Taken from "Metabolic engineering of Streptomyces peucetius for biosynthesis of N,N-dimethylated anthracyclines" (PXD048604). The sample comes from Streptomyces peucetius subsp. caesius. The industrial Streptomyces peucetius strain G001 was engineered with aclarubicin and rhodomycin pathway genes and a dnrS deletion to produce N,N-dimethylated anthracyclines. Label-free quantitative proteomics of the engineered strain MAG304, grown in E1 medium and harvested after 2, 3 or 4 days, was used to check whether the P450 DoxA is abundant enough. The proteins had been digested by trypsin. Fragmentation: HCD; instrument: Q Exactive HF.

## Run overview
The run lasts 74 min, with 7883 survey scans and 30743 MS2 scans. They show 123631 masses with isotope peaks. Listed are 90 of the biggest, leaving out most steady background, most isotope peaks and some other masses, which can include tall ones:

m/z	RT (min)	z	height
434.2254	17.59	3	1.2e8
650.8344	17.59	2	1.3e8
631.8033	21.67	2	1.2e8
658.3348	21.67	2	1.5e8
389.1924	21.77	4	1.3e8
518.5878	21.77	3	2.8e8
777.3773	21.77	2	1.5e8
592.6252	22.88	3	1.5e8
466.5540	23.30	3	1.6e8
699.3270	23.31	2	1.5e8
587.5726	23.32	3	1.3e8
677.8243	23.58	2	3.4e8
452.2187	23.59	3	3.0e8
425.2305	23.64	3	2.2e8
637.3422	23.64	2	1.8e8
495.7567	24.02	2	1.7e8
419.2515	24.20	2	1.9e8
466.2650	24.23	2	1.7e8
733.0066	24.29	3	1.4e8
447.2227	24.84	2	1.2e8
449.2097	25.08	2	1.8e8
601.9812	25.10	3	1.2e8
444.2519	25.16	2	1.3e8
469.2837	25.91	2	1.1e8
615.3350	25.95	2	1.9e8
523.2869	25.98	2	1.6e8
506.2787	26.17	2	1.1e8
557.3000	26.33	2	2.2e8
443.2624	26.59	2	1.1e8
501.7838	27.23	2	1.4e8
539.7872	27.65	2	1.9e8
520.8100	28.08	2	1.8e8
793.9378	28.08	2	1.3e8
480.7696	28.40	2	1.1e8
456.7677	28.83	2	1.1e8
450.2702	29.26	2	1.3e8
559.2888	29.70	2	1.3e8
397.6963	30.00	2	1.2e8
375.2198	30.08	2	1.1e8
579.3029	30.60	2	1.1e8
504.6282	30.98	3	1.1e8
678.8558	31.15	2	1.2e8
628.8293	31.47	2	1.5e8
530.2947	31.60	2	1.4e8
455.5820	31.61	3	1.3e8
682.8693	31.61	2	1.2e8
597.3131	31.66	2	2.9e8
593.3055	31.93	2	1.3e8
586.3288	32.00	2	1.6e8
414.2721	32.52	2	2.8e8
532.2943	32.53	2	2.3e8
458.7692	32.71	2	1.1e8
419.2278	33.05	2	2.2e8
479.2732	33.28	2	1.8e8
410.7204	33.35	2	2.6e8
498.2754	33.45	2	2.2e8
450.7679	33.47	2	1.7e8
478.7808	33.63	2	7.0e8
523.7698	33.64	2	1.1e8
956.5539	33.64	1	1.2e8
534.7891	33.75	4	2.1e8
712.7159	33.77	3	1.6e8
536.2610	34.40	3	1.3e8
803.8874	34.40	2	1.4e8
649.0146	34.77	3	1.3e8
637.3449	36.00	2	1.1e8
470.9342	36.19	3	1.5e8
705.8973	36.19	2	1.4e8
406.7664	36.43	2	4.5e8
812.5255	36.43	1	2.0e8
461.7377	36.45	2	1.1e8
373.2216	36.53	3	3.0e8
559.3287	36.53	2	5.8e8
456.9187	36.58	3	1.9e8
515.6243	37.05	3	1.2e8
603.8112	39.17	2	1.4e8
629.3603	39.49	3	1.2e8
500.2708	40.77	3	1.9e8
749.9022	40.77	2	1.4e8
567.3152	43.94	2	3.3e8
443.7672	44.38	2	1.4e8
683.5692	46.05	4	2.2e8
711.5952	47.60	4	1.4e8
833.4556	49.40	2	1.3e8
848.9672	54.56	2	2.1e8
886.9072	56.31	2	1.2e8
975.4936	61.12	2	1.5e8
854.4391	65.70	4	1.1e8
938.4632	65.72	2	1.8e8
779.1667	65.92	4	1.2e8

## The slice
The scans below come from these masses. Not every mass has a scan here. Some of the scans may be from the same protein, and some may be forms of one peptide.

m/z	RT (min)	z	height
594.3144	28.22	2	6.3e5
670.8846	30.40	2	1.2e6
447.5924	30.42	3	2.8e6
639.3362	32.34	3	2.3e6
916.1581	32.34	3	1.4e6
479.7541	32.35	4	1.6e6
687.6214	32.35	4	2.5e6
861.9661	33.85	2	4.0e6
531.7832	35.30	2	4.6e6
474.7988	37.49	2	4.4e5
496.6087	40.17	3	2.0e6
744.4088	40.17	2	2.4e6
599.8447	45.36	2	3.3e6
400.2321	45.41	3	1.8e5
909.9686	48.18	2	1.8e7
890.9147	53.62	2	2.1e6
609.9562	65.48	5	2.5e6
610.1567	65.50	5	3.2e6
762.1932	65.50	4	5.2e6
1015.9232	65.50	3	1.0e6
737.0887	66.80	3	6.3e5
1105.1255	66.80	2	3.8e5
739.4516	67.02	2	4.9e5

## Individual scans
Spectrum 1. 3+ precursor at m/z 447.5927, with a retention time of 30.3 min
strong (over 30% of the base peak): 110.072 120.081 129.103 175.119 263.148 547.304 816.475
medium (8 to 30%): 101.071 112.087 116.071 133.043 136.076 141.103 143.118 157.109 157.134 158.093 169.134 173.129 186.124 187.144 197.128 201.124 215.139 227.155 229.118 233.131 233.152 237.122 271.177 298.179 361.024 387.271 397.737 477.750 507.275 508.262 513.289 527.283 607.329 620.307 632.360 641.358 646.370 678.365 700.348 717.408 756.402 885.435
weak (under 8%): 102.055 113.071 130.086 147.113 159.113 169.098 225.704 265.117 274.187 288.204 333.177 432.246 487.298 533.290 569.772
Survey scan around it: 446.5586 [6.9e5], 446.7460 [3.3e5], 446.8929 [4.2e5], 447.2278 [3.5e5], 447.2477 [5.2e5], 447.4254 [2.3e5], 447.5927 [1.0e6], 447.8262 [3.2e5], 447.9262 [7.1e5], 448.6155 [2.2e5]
Interpreted peaks: imm(R-17) = 112.087, imm(C(cam)) = 133.043, b2^2 = 157.109, y1-17 = 158.093, y1 = 175.119, b4^2 = 263.148, y2-17 = 271.177, y2 = 288.204, y3 = 387.271, b7^2 = 397.737, b8^2 = 477.750, b4-18 = 507.275, b4-17 = 508.262, b9^2 = 527.283, y4 = 547.304, b5-17 = 607.329, y5 = 646.370, b6-17 = 678.365, y6 = 717.408, y7 = 816.475
First choice: RRPDVAVC[Carbamidomethyl]VLR
Reliability: 99%

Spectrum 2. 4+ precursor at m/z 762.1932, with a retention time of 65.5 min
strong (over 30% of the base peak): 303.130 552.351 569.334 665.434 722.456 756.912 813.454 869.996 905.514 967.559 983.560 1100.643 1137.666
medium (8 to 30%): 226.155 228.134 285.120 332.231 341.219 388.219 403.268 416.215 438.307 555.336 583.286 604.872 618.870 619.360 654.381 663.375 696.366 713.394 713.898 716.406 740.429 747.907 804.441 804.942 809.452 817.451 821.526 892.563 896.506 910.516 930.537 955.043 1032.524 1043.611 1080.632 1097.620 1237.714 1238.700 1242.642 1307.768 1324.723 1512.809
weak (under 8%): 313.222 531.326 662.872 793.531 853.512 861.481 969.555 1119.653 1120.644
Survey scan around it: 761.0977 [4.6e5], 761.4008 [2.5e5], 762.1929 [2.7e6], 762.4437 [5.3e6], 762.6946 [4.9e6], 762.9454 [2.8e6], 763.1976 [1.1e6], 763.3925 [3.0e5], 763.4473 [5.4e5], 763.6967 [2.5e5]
Interpreted peaks: internal-PK = 226.155, internal-NL = 228.134, b3-18 = 285.120, b3 = 303.130, y3 = 332.231, internal-LGGL = 341.219, a4 = 388.219, y4 = 403.268, b4 = 416.215, internal-LPKV = 438.307, y5 = 531.326, internal-PKVLGG = 552.351, b12^2 = 569.334, b13^2 = 618.870, y12^2 = 619.360, b14^2 = 654.381, y13^2 = 662.872, y13^2 iso1 = 663.375, y14^2 = 713.394, y14^2 iso1 = 713.898, y7 = 716.406, b7 = 740.429, y15-18^2 = 747.907, y15^2 = 756.912, y16-18^2 = 804.441, y16-17^2 = 804.942, y16^2 = 813.454, y8 = 817.451, b8 = 853.512, y17-17^2 = 861.481, y17^2 = 869.996, b19-17^2 = 896.506, y18^2 = 905.514, y9 = 930.537, y19^2 = 955.043, b10 = 967.559, y20^2 = 983.560, y10 = 1043.611, b11 = 1080.632, y11 = 1100.643, b12-18 = 1119.653, b12-17 = 1120.644, b12 = 1137.666, y12 = 1237.714, b14 = 1307.768, y13 = 1324.723, y15 = 1512.809
First choice: STNLPKVLGGLGVAIISTSHGLLTGQQAGKK
Reliability: 99%

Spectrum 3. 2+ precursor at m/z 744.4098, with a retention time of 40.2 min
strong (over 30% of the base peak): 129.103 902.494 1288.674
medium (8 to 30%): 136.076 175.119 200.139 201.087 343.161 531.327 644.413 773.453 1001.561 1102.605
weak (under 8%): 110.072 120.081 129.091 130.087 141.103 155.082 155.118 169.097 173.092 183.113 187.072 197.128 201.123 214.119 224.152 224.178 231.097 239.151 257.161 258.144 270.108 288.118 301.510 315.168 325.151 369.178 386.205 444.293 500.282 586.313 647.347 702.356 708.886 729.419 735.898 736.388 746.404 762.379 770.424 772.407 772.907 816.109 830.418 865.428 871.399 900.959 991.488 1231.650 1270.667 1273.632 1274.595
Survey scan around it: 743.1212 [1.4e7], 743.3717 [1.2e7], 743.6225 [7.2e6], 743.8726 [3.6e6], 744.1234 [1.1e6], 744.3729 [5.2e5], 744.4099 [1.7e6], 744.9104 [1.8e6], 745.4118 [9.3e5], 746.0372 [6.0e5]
Interpreted peaks: y1 = 175.119, b2-17 = 183.113, internal-GE = 187.072, b2 = 200.139, internal-TV = 201.123, internal-ET = 231.097, b3-18 = 239.151, b3 = 257.161, internal-ISG = 258.144, internal-GET-18 = 270.108, internal-GET = 288.118, internal-KGE = 315.168, b4-17 = 369.178, b4 = 386.205, y4 = 444.293, y5 = 531.327, b6 = 586.313, y6 = 644.413, y13^2 = 708.886, parent-17^2 = 735.898, y7 = 773.453, y8 = 902.494, y9 = 1001.561, y10 = 1102.605, y11 = 1231.650, y12-18 = 1270.667, y12 = 1288.674
First choice: AKGETVEEISGLVR
Reliability: 99%

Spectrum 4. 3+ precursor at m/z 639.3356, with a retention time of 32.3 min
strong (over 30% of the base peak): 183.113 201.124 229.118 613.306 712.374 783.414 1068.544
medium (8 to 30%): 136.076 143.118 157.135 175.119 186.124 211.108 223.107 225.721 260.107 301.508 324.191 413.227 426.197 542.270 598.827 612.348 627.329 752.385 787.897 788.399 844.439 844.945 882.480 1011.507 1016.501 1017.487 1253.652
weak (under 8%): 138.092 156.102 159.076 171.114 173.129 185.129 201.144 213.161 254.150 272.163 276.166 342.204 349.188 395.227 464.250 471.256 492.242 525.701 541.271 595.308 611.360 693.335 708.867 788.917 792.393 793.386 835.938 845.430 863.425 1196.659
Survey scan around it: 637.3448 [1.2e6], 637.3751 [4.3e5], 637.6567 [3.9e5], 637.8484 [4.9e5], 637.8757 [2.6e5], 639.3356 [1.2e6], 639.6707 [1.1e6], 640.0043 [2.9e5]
Interpreted peaks: imm(Y) = 136.076, internal-VA-28 = 143.118, internal-LA-28 = 157.135, internal-AS = 159.076, internal-VA = 171.114, y1 = 175.119, internal-LA = 185.129, internal-GK = 186.124, a2 = 201.124, b2-18 = 211.108, internal-VL = 213.161, b2 = 229.118, internal-LAS-18 = 254.150, internal-LAS = 272.163, y2 = 276.166, b3-18 = 324.191, b3 = 342.204, internal-YGK = 349.188, b4-18 = 395.227, y3 = 413.227, y4 = 542.270, y11^2 = 598.827, y5 = 613.306, y12^2 = 627.329, y13^2 = 708.867, y6 = 712.374, b15^2 = 752.385, y7 = 783.414, y15^2 = 787.897, y15^2 iso1 = 788.399, y16-17^2 = 835.938, y16^2 = 844.439, y16^2 iso1 = 844.945, y8 = 882.480, y9 = 1011.507, b10-18 = 1016.501, b10-17 = 1017.487, y10 = 1068.544, y11 = 1196.659, y12 = 1253.652
First choice: EVLASYGKGEVAVAEHTR
Reliability: 99%

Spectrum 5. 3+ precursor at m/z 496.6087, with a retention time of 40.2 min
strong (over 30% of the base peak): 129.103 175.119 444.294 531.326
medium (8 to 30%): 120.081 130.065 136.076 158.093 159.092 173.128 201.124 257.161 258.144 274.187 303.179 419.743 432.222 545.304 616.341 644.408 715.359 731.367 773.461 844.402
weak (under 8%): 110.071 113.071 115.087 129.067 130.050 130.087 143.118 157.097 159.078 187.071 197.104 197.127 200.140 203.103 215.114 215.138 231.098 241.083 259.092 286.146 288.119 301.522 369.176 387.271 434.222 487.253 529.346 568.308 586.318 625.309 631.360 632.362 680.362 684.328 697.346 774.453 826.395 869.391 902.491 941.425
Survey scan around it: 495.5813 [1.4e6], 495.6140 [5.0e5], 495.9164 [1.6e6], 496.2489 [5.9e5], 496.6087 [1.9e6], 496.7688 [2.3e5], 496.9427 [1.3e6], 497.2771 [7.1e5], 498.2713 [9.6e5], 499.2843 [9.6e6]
Same neutral mass as scan 3, in a different charge state and at about the same time. Shared peaks include that scan's b3, b6, y1, y4, y5, y6, y7 and y8.
Interpreted peaks: b3-18^2 = 120.081, y1-17 = 158.093, internal-GE-28 = 159.078, internal-TV-28 = 173.128, y1 = 175.119, internal-GE = 187.071, b2 = 200.140, internal-TV = 201.124, internal-ET-28 = 203.103, internal-ET = 231.098, internal-EE-18 = 241.083, b3 = 257.161, internal-ISG = 258.144, internal-EE = 259.092, y2 = 274.187, internal-GET = 288.119, b4-17 = 369.176, y3 = 387.271, y4 = 444.294, b5 = 487.253, y5 = 531.326, b6-18 = 568.308, b6 = 586.318, y11^2 = 616.341, y6 = 644.408, b7-18 = 697.346, b7 = 715.359, y7 = 773.461, b8-18 = 826.395, b8 = 844.402, y8 = 902.491
First choice: AKGETVEEISGLVR
Reliability: 95%
Likely co-fragmented peptide: GRPADWADAIEAGR [z=3] - y3 = 303.179, y4 = 432.222, y5 = 545.304, y7 = 731.367, b8 = 869.391

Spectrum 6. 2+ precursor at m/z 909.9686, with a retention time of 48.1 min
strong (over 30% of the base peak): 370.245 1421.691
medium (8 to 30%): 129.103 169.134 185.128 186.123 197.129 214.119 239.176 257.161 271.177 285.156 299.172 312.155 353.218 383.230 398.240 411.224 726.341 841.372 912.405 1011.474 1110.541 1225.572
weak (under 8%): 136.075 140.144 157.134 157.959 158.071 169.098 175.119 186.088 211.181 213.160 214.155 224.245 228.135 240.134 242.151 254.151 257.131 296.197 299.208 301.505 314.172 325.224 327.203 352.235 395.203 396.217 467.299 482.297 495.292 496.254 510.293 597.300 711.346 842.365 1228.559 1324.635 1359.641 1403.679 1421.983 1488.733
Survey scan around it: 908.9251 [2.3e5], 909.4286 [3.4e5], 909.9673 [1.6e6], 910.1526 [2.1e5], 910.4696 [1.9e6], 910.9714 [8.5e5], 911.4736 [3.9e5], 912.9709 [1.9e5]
Interpreted peaks: imm(Y) = 136.075, a2 = 157.134, internal-VP-28 = 169.134, y1 = 175.119, b2 = 185.128, internal-AGG = 186.088, internal-VP = 197.129, internal-GGV = 214.119, a3 = 214.155, b3 = 242.151, internal-GVP = 254.151, a4 = 271.177, internal-AGGV = 285.156, internal-VPV = 296.197, b4 = 299.172, internal-PVD = 312.155, internal-VDV = 314.172, internal-GVPV = 353.218, a5 = 370.245, y3 = 395.203, b5 = 398.240, internal-VPVD = 411.224, a6 = 467.299, b6 = 495.292, y4 = 496.254, internal-PVDVV = 510.293, y5 = 597.300, y13^2 = 711.346, y6 = 726.341, y7 = 841.372, y8 = 912.405, y9 = 1011.474, y10 = 1110.541, y11 = 1225.572, y12 = 1324.635, y13-18 = 1403.679, y13 = 1421.691
First choice: LAGGVPVDVVADETTGYR
Reliability: 99%

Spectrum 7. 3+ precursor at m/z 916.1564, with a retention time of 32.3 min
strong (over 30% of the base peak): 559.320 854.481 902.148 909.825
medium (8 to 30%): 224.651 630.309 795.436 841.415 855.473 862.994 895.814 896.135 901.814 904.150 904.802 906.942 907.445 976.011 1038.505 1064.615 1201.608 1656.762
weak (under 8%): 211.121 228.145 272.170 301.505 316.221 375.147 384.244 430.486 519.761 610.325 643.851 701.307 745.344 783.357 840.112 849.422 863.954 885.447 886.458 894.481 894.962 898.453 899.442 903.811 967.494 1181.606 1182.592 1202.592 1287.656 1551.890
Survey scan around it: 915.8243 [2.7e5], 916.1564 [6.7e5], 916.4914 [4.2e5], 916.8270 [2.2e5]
Interpreted peaks: b2-17 = 211.121, b2 = 228.145, b3 = 384.244, b9^2 = 519.761, y6-17 = 610.325, b7 = 795.436, y24^3 = 840.112, b15^2 = 841.415, y17^2 = 854.481, parent-18^3 = 909.825, b18-17^2 = 967.494, b18^2 = 976.011, b9 = 1038.505, y11 = 1064.615, y23^2 = 1181.606
First choice: ARRPQGEQDRSSLAEAVVPAQGPVAR via the M+1 peak
Reliability: 60%

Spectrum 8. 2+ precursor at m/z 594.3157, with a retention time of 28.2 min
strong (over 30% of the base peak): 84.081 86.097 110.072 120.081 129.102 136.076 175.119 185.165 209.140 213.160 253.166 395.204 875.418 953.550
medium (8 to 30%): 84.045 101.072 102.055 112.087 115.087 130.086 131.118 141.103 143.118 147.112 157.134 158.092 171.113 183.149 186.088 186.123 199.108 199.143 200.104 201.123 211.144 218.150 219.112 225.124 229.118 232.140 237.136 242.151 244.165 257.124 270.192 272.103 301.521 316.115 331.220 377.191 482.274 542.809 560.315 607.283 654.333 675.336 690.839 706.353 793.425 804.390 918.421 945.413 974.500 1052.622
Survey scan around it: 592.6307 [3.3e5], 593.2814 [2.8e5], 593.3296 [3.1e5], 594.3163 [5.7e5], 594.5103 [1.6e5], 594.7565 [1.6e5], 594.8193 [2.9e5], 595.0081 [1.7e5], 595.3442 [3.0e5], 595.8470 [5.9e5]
Interpreted peaks: imm(L/I) = 86.097, imm(R-17) = 112.087, imm(Y) = 136.076, y1-17 = 158.092, y1 = 175.119, b2-17 = 253.166, b2 = 270.192, y3-18 = 377.191, y3 = 395.204, b4 = 482.274, y5 = 607.283, y6 = 706.353, b7 = 793.425
First choice: LRPDVPDGYR
Reliability: 80%

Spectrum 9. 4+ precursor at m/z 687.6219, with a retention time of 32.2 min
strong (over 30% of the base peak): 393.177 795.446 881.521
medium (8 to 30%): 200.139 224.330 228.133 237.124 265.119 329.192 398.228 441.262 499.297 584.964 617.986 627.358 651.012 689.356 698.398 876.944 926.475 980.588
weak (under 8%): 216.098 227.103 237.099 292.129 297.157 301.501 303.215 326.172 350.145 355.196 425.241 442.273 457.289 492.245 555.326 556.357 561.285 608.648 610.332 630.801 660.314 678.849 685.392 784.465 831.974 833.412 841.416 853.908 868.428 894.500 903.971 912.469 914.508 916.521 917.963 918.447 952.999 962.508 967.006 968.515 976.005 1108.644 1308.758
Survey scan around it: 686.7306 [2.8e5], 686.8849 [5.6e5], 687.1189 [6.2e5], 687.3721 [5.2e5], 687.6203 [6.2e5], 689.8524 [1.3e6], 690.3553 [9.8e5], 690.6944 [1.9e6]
Interpreted peaks: internal-PAQ = 297.157, y8^2 = 398.228, y4 = 442.273, y5 = 499.297, b15^3 = 561.285, b16^3 = 584.964, y6-17 = 610.332, b17^3 = 617.986, y6 = 627.358, b18^3 = 651.012, y7 = 698.398, y8 = 795.446, b15^2 = 841.416, b16-17^2 = 868.428, b16^2 = 876.944, y9 = 894.500, b17-17^2 = 917.963, b17^2 = 926.475, b18-18^2 = 967.006, b18^2 = 976.005
First choice: ARRPQGEQDRSSLAEAVVPAQGPVAR via the M+2 peak
Reliability: 90%

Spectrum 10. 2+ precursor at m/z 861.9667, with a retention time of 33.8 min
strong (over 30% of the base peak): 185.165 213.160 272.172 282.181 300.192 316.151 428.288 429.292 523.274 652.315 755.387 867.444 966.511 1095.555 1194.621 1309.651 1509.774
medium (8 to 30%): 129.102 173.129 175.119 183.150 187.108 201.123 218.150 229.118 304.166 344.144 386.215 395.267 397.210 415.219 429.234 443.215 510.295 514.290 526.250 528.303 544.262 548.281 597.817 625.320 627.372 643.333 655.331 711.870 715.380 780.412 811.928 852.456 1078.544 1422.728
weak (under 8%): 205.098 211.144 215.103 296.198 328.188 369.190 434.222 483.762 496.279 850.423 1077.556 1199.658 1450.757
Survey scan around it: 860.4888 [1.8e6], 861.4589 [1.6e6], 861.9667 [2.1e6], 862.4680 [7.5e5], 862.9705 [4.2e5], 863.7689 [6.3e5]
Interpreted peaks: nothing assigned
First choice: no confident match

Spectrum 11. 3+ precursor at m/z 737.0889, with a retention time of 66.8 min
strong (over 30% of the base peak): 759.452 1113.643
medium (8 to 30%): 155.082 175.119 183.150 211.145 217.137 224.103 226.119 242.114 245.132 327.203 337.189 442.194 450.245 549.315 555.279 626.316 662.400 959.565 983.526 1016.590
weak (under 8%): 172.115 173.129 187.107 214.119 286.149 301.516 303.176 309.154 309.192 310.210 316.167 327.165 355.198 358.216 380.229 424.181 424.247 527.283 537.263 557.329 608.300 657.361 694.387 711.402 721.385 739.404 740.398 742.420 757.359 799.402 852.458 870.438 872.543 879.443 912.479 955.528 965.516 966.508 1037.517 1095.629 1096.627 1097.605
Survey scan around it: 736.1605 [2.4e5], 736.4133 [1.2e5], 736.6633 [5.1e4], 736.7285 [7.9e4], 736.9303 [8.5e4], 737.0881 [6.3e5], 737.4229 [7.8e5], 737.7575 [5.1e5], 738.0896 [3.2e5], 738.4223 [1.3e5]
Interpreted peaks: internal-PG = 155.082, y1 = 175.119, internal-LP-28 = 183.150, internal-LP = 211.145, a2 = 217.137, internal-PGS-18 = 224.103, internal-PQ = 226.119, internal-PGS = 242.114, b2 = 245.132, y2-17 = 286.149, y2 = 303.176, internal-PQT-18 = 309.154, internal-PQT = 327.165, internal-LPGS = 355.198, b3 = 358.216, y6^2 = 380.229, internal-PQTD = 442.194, y3 = 450.245, y4 = 549.315, internal-PQTDI = 555.279, y10^2 = 557.329, internal-PQTDIA = 626.316, y5 = 662.400, y6-17 = 742.420, y6 = 759.452, b7 = 799.402, y7 = 872.543, b8 = 912.479, a9 = 955.528, y8 = 959.565, b9-18 = 965.516, b9 = 983.526, y9 = 1016.590, y10-18 = 1095.629, y10 = 1113.643
First choice: MLLPQTDIALPGSLPLVFQR
Reliability: 99%

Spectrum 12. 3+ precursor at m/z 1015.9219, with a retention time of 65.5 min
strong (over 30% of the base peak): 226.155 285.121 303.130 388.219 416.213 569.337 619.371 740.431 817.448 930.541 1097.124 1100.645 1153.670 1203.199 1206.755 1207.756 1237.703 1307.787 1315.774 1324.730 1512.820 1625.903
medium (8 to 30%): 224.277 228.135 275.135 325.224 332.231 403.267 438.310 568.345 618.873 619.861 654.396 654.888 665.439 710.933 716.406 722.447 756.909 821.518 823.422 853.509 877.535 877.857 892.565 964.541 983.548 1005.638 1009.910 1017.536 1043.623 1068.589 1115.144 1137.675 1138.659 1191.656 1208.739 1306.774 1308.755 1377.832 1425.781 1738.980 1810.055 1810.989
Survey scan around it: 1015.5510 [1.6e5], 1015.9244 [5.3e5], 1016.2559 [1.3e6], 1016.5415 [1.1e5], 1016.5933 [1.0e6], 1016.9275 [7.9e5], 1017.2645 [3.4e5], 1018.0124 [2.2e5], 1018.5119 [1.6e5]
The same neutral mass as scan 2, at another charge and at about the same time. Recurring here: scan 2's y9, y10, y11, y12, y13, y15, y15^2 and y20^2.
Interpreted peaks: internal-PK = 226.155, internal-NL = 228.135, a3 = 275.135, b3-18 = 285.121, b3 = 303.130, internal-PKV = 325.224, y3 = 332.231, a4 = 388.219, y4 = 403.267, b4 = 416.213, internal-LPKV = 438.310, b12^2 = 569.337, b13^2 = 618.873, b13^2 iso1 = 619.371, b14^2 = 654.396, b15^2 = 710.933, y7 = 716.406, b7 = 740.431, y15^2 = 756.909, y8 = 817.448, b8 = 853.509, y9 = 930.541, b20-18^2 = 964.541, y20^2 = 983.548, parent-18^3 = 1009.910, y10 = 1043.623, y23^2 = 1097.124, y11 = 1100.645, b23^2 = 1115.144, b12 = 1137.675, y24^2 = 1153.670, y25^2 = 1203.199, y12 = 1237.703, y27-18^2 = 1306.774, b14 = 1307.787, y27^2 = 1315.774, y13 = 1324.730, y14 = 1425.781, y15 = 1512.820, y16 = 1625.903, y17 = 1738.980
First choice: STNLPKVLGGLGVAIISTSHGLLTGQQAGKK
Reliability: 99%

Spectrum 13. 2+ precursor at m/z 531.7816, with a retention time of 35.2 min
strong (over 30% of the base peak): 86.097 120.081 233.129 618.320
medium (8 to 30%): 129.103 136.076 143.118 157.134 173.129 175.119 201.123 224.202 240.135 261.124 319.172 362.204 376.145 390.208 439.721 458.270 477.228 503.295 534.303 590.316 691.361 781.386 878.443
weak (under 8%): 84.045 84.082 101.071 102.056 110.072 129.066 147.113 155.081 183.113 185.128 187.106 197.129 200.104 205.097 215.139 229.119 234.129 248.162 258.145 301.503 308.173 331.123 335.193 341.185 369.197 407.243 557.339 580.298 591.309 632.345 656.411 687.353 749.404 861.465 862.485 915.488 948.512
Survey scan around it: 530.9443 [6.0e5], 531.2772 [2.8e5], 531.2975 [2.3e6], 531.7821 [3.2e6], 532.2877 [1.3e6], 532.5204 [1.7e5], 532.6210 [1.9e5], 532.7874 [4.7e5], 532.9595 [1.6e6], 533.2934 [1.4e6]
Interpreted peaks: imm(L/I) = 86.097, internal-AG-28 = 101.071, internal-AG = 129.066, imm(Y) = 136.076, a2 = 157.134, y1 = 175.119, b2 = 185.128, internal-DI-28 = 201.123, internal-DI = 229.119, internal-PY-28 = 233.129, internal-PY = 261.124, y3 = 319.172, y4 = 390.208, y8^2 = 439.721, y5 = 503.295, y6 = 618.320, y7 = 781.386, y8 = 878.443
First choice: LAPYDIAGSR
Reliability: 99%

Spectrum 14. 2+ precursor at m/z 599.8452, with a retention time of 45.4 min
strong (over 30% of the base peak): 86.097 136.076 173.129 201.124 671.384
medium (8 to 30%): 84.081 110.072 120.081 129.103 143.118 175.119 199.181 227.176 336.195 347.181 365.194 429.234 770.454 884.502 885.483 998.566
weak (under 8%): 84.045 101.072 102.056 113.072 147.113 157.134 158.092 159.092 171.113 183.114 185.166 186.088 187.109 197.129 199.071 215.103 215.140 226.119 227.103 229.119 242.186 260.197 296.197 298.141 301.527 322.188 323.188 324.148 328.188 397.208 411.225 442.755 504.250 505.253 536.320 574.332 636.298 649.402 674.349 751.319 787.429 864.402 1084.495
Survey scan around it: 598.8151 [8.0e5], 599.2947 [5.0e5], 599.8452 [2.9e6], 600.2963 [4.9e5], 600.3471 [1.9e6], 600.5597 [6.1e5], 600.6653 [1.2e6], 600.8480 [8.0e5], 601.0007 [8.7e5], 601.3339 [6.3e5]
Interpreted peaks: imm(L/I) = 86.097, y1-17 = 158.092, a2 = 173.129, y1 = 175.119, b2-18 = 183.114, internal-DV-28 = 187.109, internal-VP = 197.129, b2 = 201.124, internal-DV = 215.103, internal-PGA = 226.119, internal-LD = 229.119, b3-18 = 296.197, internal-VLD = 328.188, y7^2 = 336.195, b4-18 = 411.225, b4 = 429.234, y6 = 574.332, y7 = 671.384, y8 = 770.454, y9 = 885.483, y10 = 998.566
First choice: TVLDVPGALASR
Reliability: 99%

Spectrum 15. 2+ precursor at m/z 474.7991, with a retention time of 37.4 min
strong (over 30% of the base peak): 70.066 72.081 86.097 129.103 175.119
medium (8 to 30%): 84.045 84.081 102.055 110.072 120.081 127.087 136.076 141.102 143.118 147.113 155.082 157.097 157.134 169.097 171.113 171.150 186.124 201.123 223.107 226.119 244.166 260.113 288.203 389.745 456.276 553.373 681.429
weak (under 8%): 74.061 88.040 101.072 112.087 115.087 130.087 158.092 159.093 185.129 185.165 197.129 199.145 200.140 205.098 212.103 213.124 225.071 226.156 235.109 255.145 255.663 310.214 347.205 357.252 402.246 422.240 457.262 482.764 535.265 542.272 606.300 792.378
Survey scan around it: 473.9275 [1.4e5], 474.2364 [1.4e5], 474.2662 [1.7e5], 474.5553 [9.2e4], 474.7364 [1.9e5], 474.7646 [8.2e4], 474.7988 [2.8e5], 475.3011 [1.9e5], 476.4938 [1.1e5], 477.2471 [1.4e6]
Interpreted peaks: imm(P) = 70.066, imm(V) = 72.081, imm(K-17) = 84.081, imm(L/I) = 86.097, y1-18 = 129.103, y1-17 = 130.087, a2 = 143.118, y1 = 147.113, b2 = 171.113, internal-GPG = 212.103, internal-PGA = 226.119, y2-18 = 226.156, y2 = 244.166, internal-PVL = 310.214, y3 = 357.252, y8^2 = 389.745, internal-PGAPV = 422.240, y5 = 553.373, y7 = 681.429
First choice: LGPGAPVLPK
Reliability: 70%
Lower-ranked matches: LGPGAPVIPK (confidence 30%)
I/L variants: identical fragment masses.

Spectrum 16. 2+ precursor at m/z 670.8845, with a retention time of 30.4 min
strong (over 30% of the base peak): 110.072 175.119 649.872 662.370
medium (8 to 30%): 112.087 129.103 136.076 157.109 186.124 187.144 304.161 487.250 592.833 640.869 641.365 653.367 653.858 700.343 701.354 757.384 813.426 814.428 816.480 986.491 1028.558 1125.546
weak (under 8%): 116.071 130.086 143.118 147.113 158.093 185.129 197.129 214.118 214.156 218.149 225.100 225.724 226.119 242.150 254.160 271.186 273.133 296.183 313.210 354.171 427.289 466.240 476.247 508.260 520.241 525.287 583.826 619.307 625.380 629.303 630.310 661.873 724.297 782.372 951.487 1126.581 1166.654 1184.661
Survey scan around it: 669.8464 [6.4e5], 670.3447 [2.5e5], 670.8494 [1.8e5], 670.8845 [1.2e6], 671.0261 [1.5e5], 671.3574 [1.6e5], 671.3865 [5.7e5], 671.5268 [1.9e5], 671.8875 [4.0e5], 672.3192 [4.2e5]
Interpreted peaks: imm(R-17) = 112.087, y1-18 = 157.109, y1-17 = 158.093, y1 = 175.119, b2-17 = 296.183, b2 = 313.210, b4-17 = 508.260, b4 = 525.287, b10^2 = 583.826, y10^2 = 592.833, parent-18^2 = 661.873, parent-17^2 = 662.370, y7 = 816.480, y9 = 1028.558, b10 = 1166.654, y10 = 1184.661
First choice: RRPDVAVC[Carbamidomethyl]VLR
Reliability: 90%

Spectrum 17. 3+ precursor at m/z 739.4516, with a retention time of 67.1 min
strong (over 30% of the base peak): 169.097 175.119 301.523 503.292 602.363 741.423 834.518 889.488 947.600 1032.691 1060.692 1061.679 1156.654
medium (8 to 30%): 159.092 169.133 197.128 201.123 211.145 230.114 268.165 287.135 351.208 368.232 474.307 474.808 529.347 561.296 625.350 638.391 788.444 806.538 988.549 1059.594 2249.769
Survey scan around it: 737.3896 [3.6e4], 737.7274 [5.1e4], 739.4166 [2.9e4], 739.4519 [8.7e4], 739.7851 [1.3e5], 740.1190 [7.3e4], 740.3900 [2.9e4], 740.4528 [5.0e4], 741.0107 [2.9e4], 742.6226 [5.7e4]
Interpreted peaks: imm(W) = 159.092, internal-PA = 169.097, internal-PV-28 = 169.133, y1 = 175.119, internal-PV = 197.128, internal-VT = 201.123, internal-LP = 211.145, internal-PAV = 268.165, b7^2 = 368.232, b9^2 = 474.307, y5 = 503.292, y6 = 602.363, b6 = 638.391, y7 = 788.444, b8 = 834.518, y8 = 889.488, b9 = 947.600, y9 = 988.549, a10 = 1032.691, y10 = 1059.594, b10 = 1060.692, y11 = 1156.654
First choice: LGRPTLPVLLPAVTWVGSALR
Reliability: 99%

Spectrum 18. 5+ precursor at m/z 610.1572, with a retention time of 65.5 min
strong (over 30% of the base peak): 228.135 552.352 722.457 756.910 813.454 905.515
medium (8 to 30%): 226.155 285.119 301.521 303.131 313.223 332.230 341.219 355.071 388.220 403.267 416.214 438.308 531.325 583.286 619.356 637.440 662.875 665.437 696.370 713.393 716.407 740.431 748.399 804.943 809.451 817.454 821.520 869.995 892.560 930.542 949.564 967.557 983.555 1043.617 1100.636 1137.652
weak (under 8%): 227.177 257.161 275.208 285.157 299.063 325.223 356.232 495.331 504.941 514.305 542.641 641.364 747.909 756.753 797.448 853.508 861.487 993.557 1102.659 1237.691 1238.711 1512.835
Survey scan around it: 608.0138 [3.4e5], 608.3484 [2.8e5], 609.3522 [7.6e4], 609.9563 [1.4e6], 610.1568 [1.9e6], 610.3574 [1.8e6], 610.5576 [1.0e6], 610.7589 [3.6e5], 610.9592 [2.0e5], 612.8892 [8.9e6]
Interpreted peaks: internal-PK = 226.155, internal-II = 227.177, internal-NL = 228.135, internal-AGK = 257.161, y2 = 275.208, b3-18 = 285.119, internal-GGLG = 285.157, b3 = 303.131, internal-PKV = 325.223, y3 = 332.230, internal-LGGL = 341.219, a4 = 388.220, y4 = 403.267, b4 = 416.214, internal-LPKV = 438.308, internal-PKVLG = 495.331, y15^3 = 504.941, y5-17 = 514.305, y5 = 531.325, y16^3 = 542.641, internal-PKVLGG = 552.352, y12^2 = 619.356, b6 = 641.364, y13^2 = 662.875, y14^2 = 713.393, y7 = 716.407, b7 = 740.431, y15-18^2 = 747.909, y15-17^2 = 748.399, y15^2 = 756.910, y16-17^2 = 804.943, y16^2 = 813.454, y8 = 817.454, b8 = 853.508, y17-17^2 = 861.487, y17^2 = 869.995, y18^2 = 905.515, y9 = 930.542, b10 = 967.557, y20^2 = 983.555, b21-17^2 = 993.557, y10 = 1043.617, y11 = 1100.636, b12 = 1137.652, y12 = 1237.691, y15 = 1512.835
First choice: STNLPKVLGGLGVAIISTSHGLLTGQQAGKK via the M+1 peak
Reliability: 99%

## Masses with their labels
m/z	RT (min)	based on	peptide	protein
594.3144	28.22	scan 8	LRPDVPDGYR (uncertain)	-
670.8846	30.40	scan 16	RRPDVAVC[Carbamidomethyl]VLR	NAD-dependent epimerase/dehydratase family protein (A0ABY6ICS0)
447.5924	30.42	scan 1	RRPDVAVC[Carbamidomethyl]VLR	NAD-dependent epimerase/dehydratase family protein (A0ABY6ICS0)
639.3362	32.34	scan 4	EVLASYGKGEVAVAEHTR	-
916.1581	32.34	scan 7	ARRPQGEQDRSSLAEAVVPAQGPVAR via the M+1 peak (uncertain)	-
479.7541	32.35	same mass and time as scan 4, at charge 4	EVLASYGKGEVAVAEHTR	-
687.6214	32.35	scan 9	ARRPQGEQDRSSLAEAVVPAQGPVAR via the M+2 peak	-
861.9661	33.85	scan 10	not assigned	-
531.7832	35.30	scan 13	LAPYDIAGSR	argH
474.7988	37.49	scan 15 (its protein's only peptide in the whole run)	LGPGAPVLPK (I or L uncertain)	D-alanyl-D-alanine carboxypeptidase (A0ABY6IHY2) (rests on one peptide)
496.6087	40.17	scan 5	AKGETVEEISGLVR	-
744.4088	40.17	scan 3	AKGETVEEISGLVR	-
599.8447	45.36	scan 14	TVLDVPGALASR	argH
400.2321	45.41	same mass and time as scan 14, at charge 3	TVLDVPGALASR	argH
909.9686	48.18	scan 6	LAGGVPVDVVADETTGYR	-
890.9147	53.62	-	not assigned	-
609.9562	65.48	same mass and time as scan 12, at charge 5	STNLPKVLGGLGVAIISTSHGLLTGQQAGKK	-
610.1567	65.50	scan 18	STNLPKVLGGLGVAIISTSHGLLTGQQAGKK via the M+1 peak	-
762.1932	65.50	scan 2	STNLPKVLGGLGVAIISTSHGLLTGQQAGKK	-
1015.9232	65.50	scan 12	STNLPKVLGGLGVAIISTSHGLLTGQQAGKK	-
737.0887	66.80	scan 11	MLLPQTDIALPGSLPLVFQR	-
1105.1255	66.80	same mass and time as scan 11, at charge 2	MLLPQTDIALPGSLPLVFQR	-
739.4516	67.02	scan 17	LGRPTLPVLLPAVTWVGSALR	NAD-dependent epimerase/dehydratase family protein (A0ABY6ICS0)

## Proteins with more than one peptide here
- Scans 1, 16 and 17: 2 peptides of NAD-dependent epimerase/dehydratase family protein (OGH68_20755, A0ABY6ICS0). These scans cover residues 162-172 and 250-270 of its 370 residues.
- Scans 13 and 14: 2 peptides of Argininosuccinate lyase (argH, A0ABY6I2E9). These scans cover residues 36-45 and 431-442 of its 476 residues.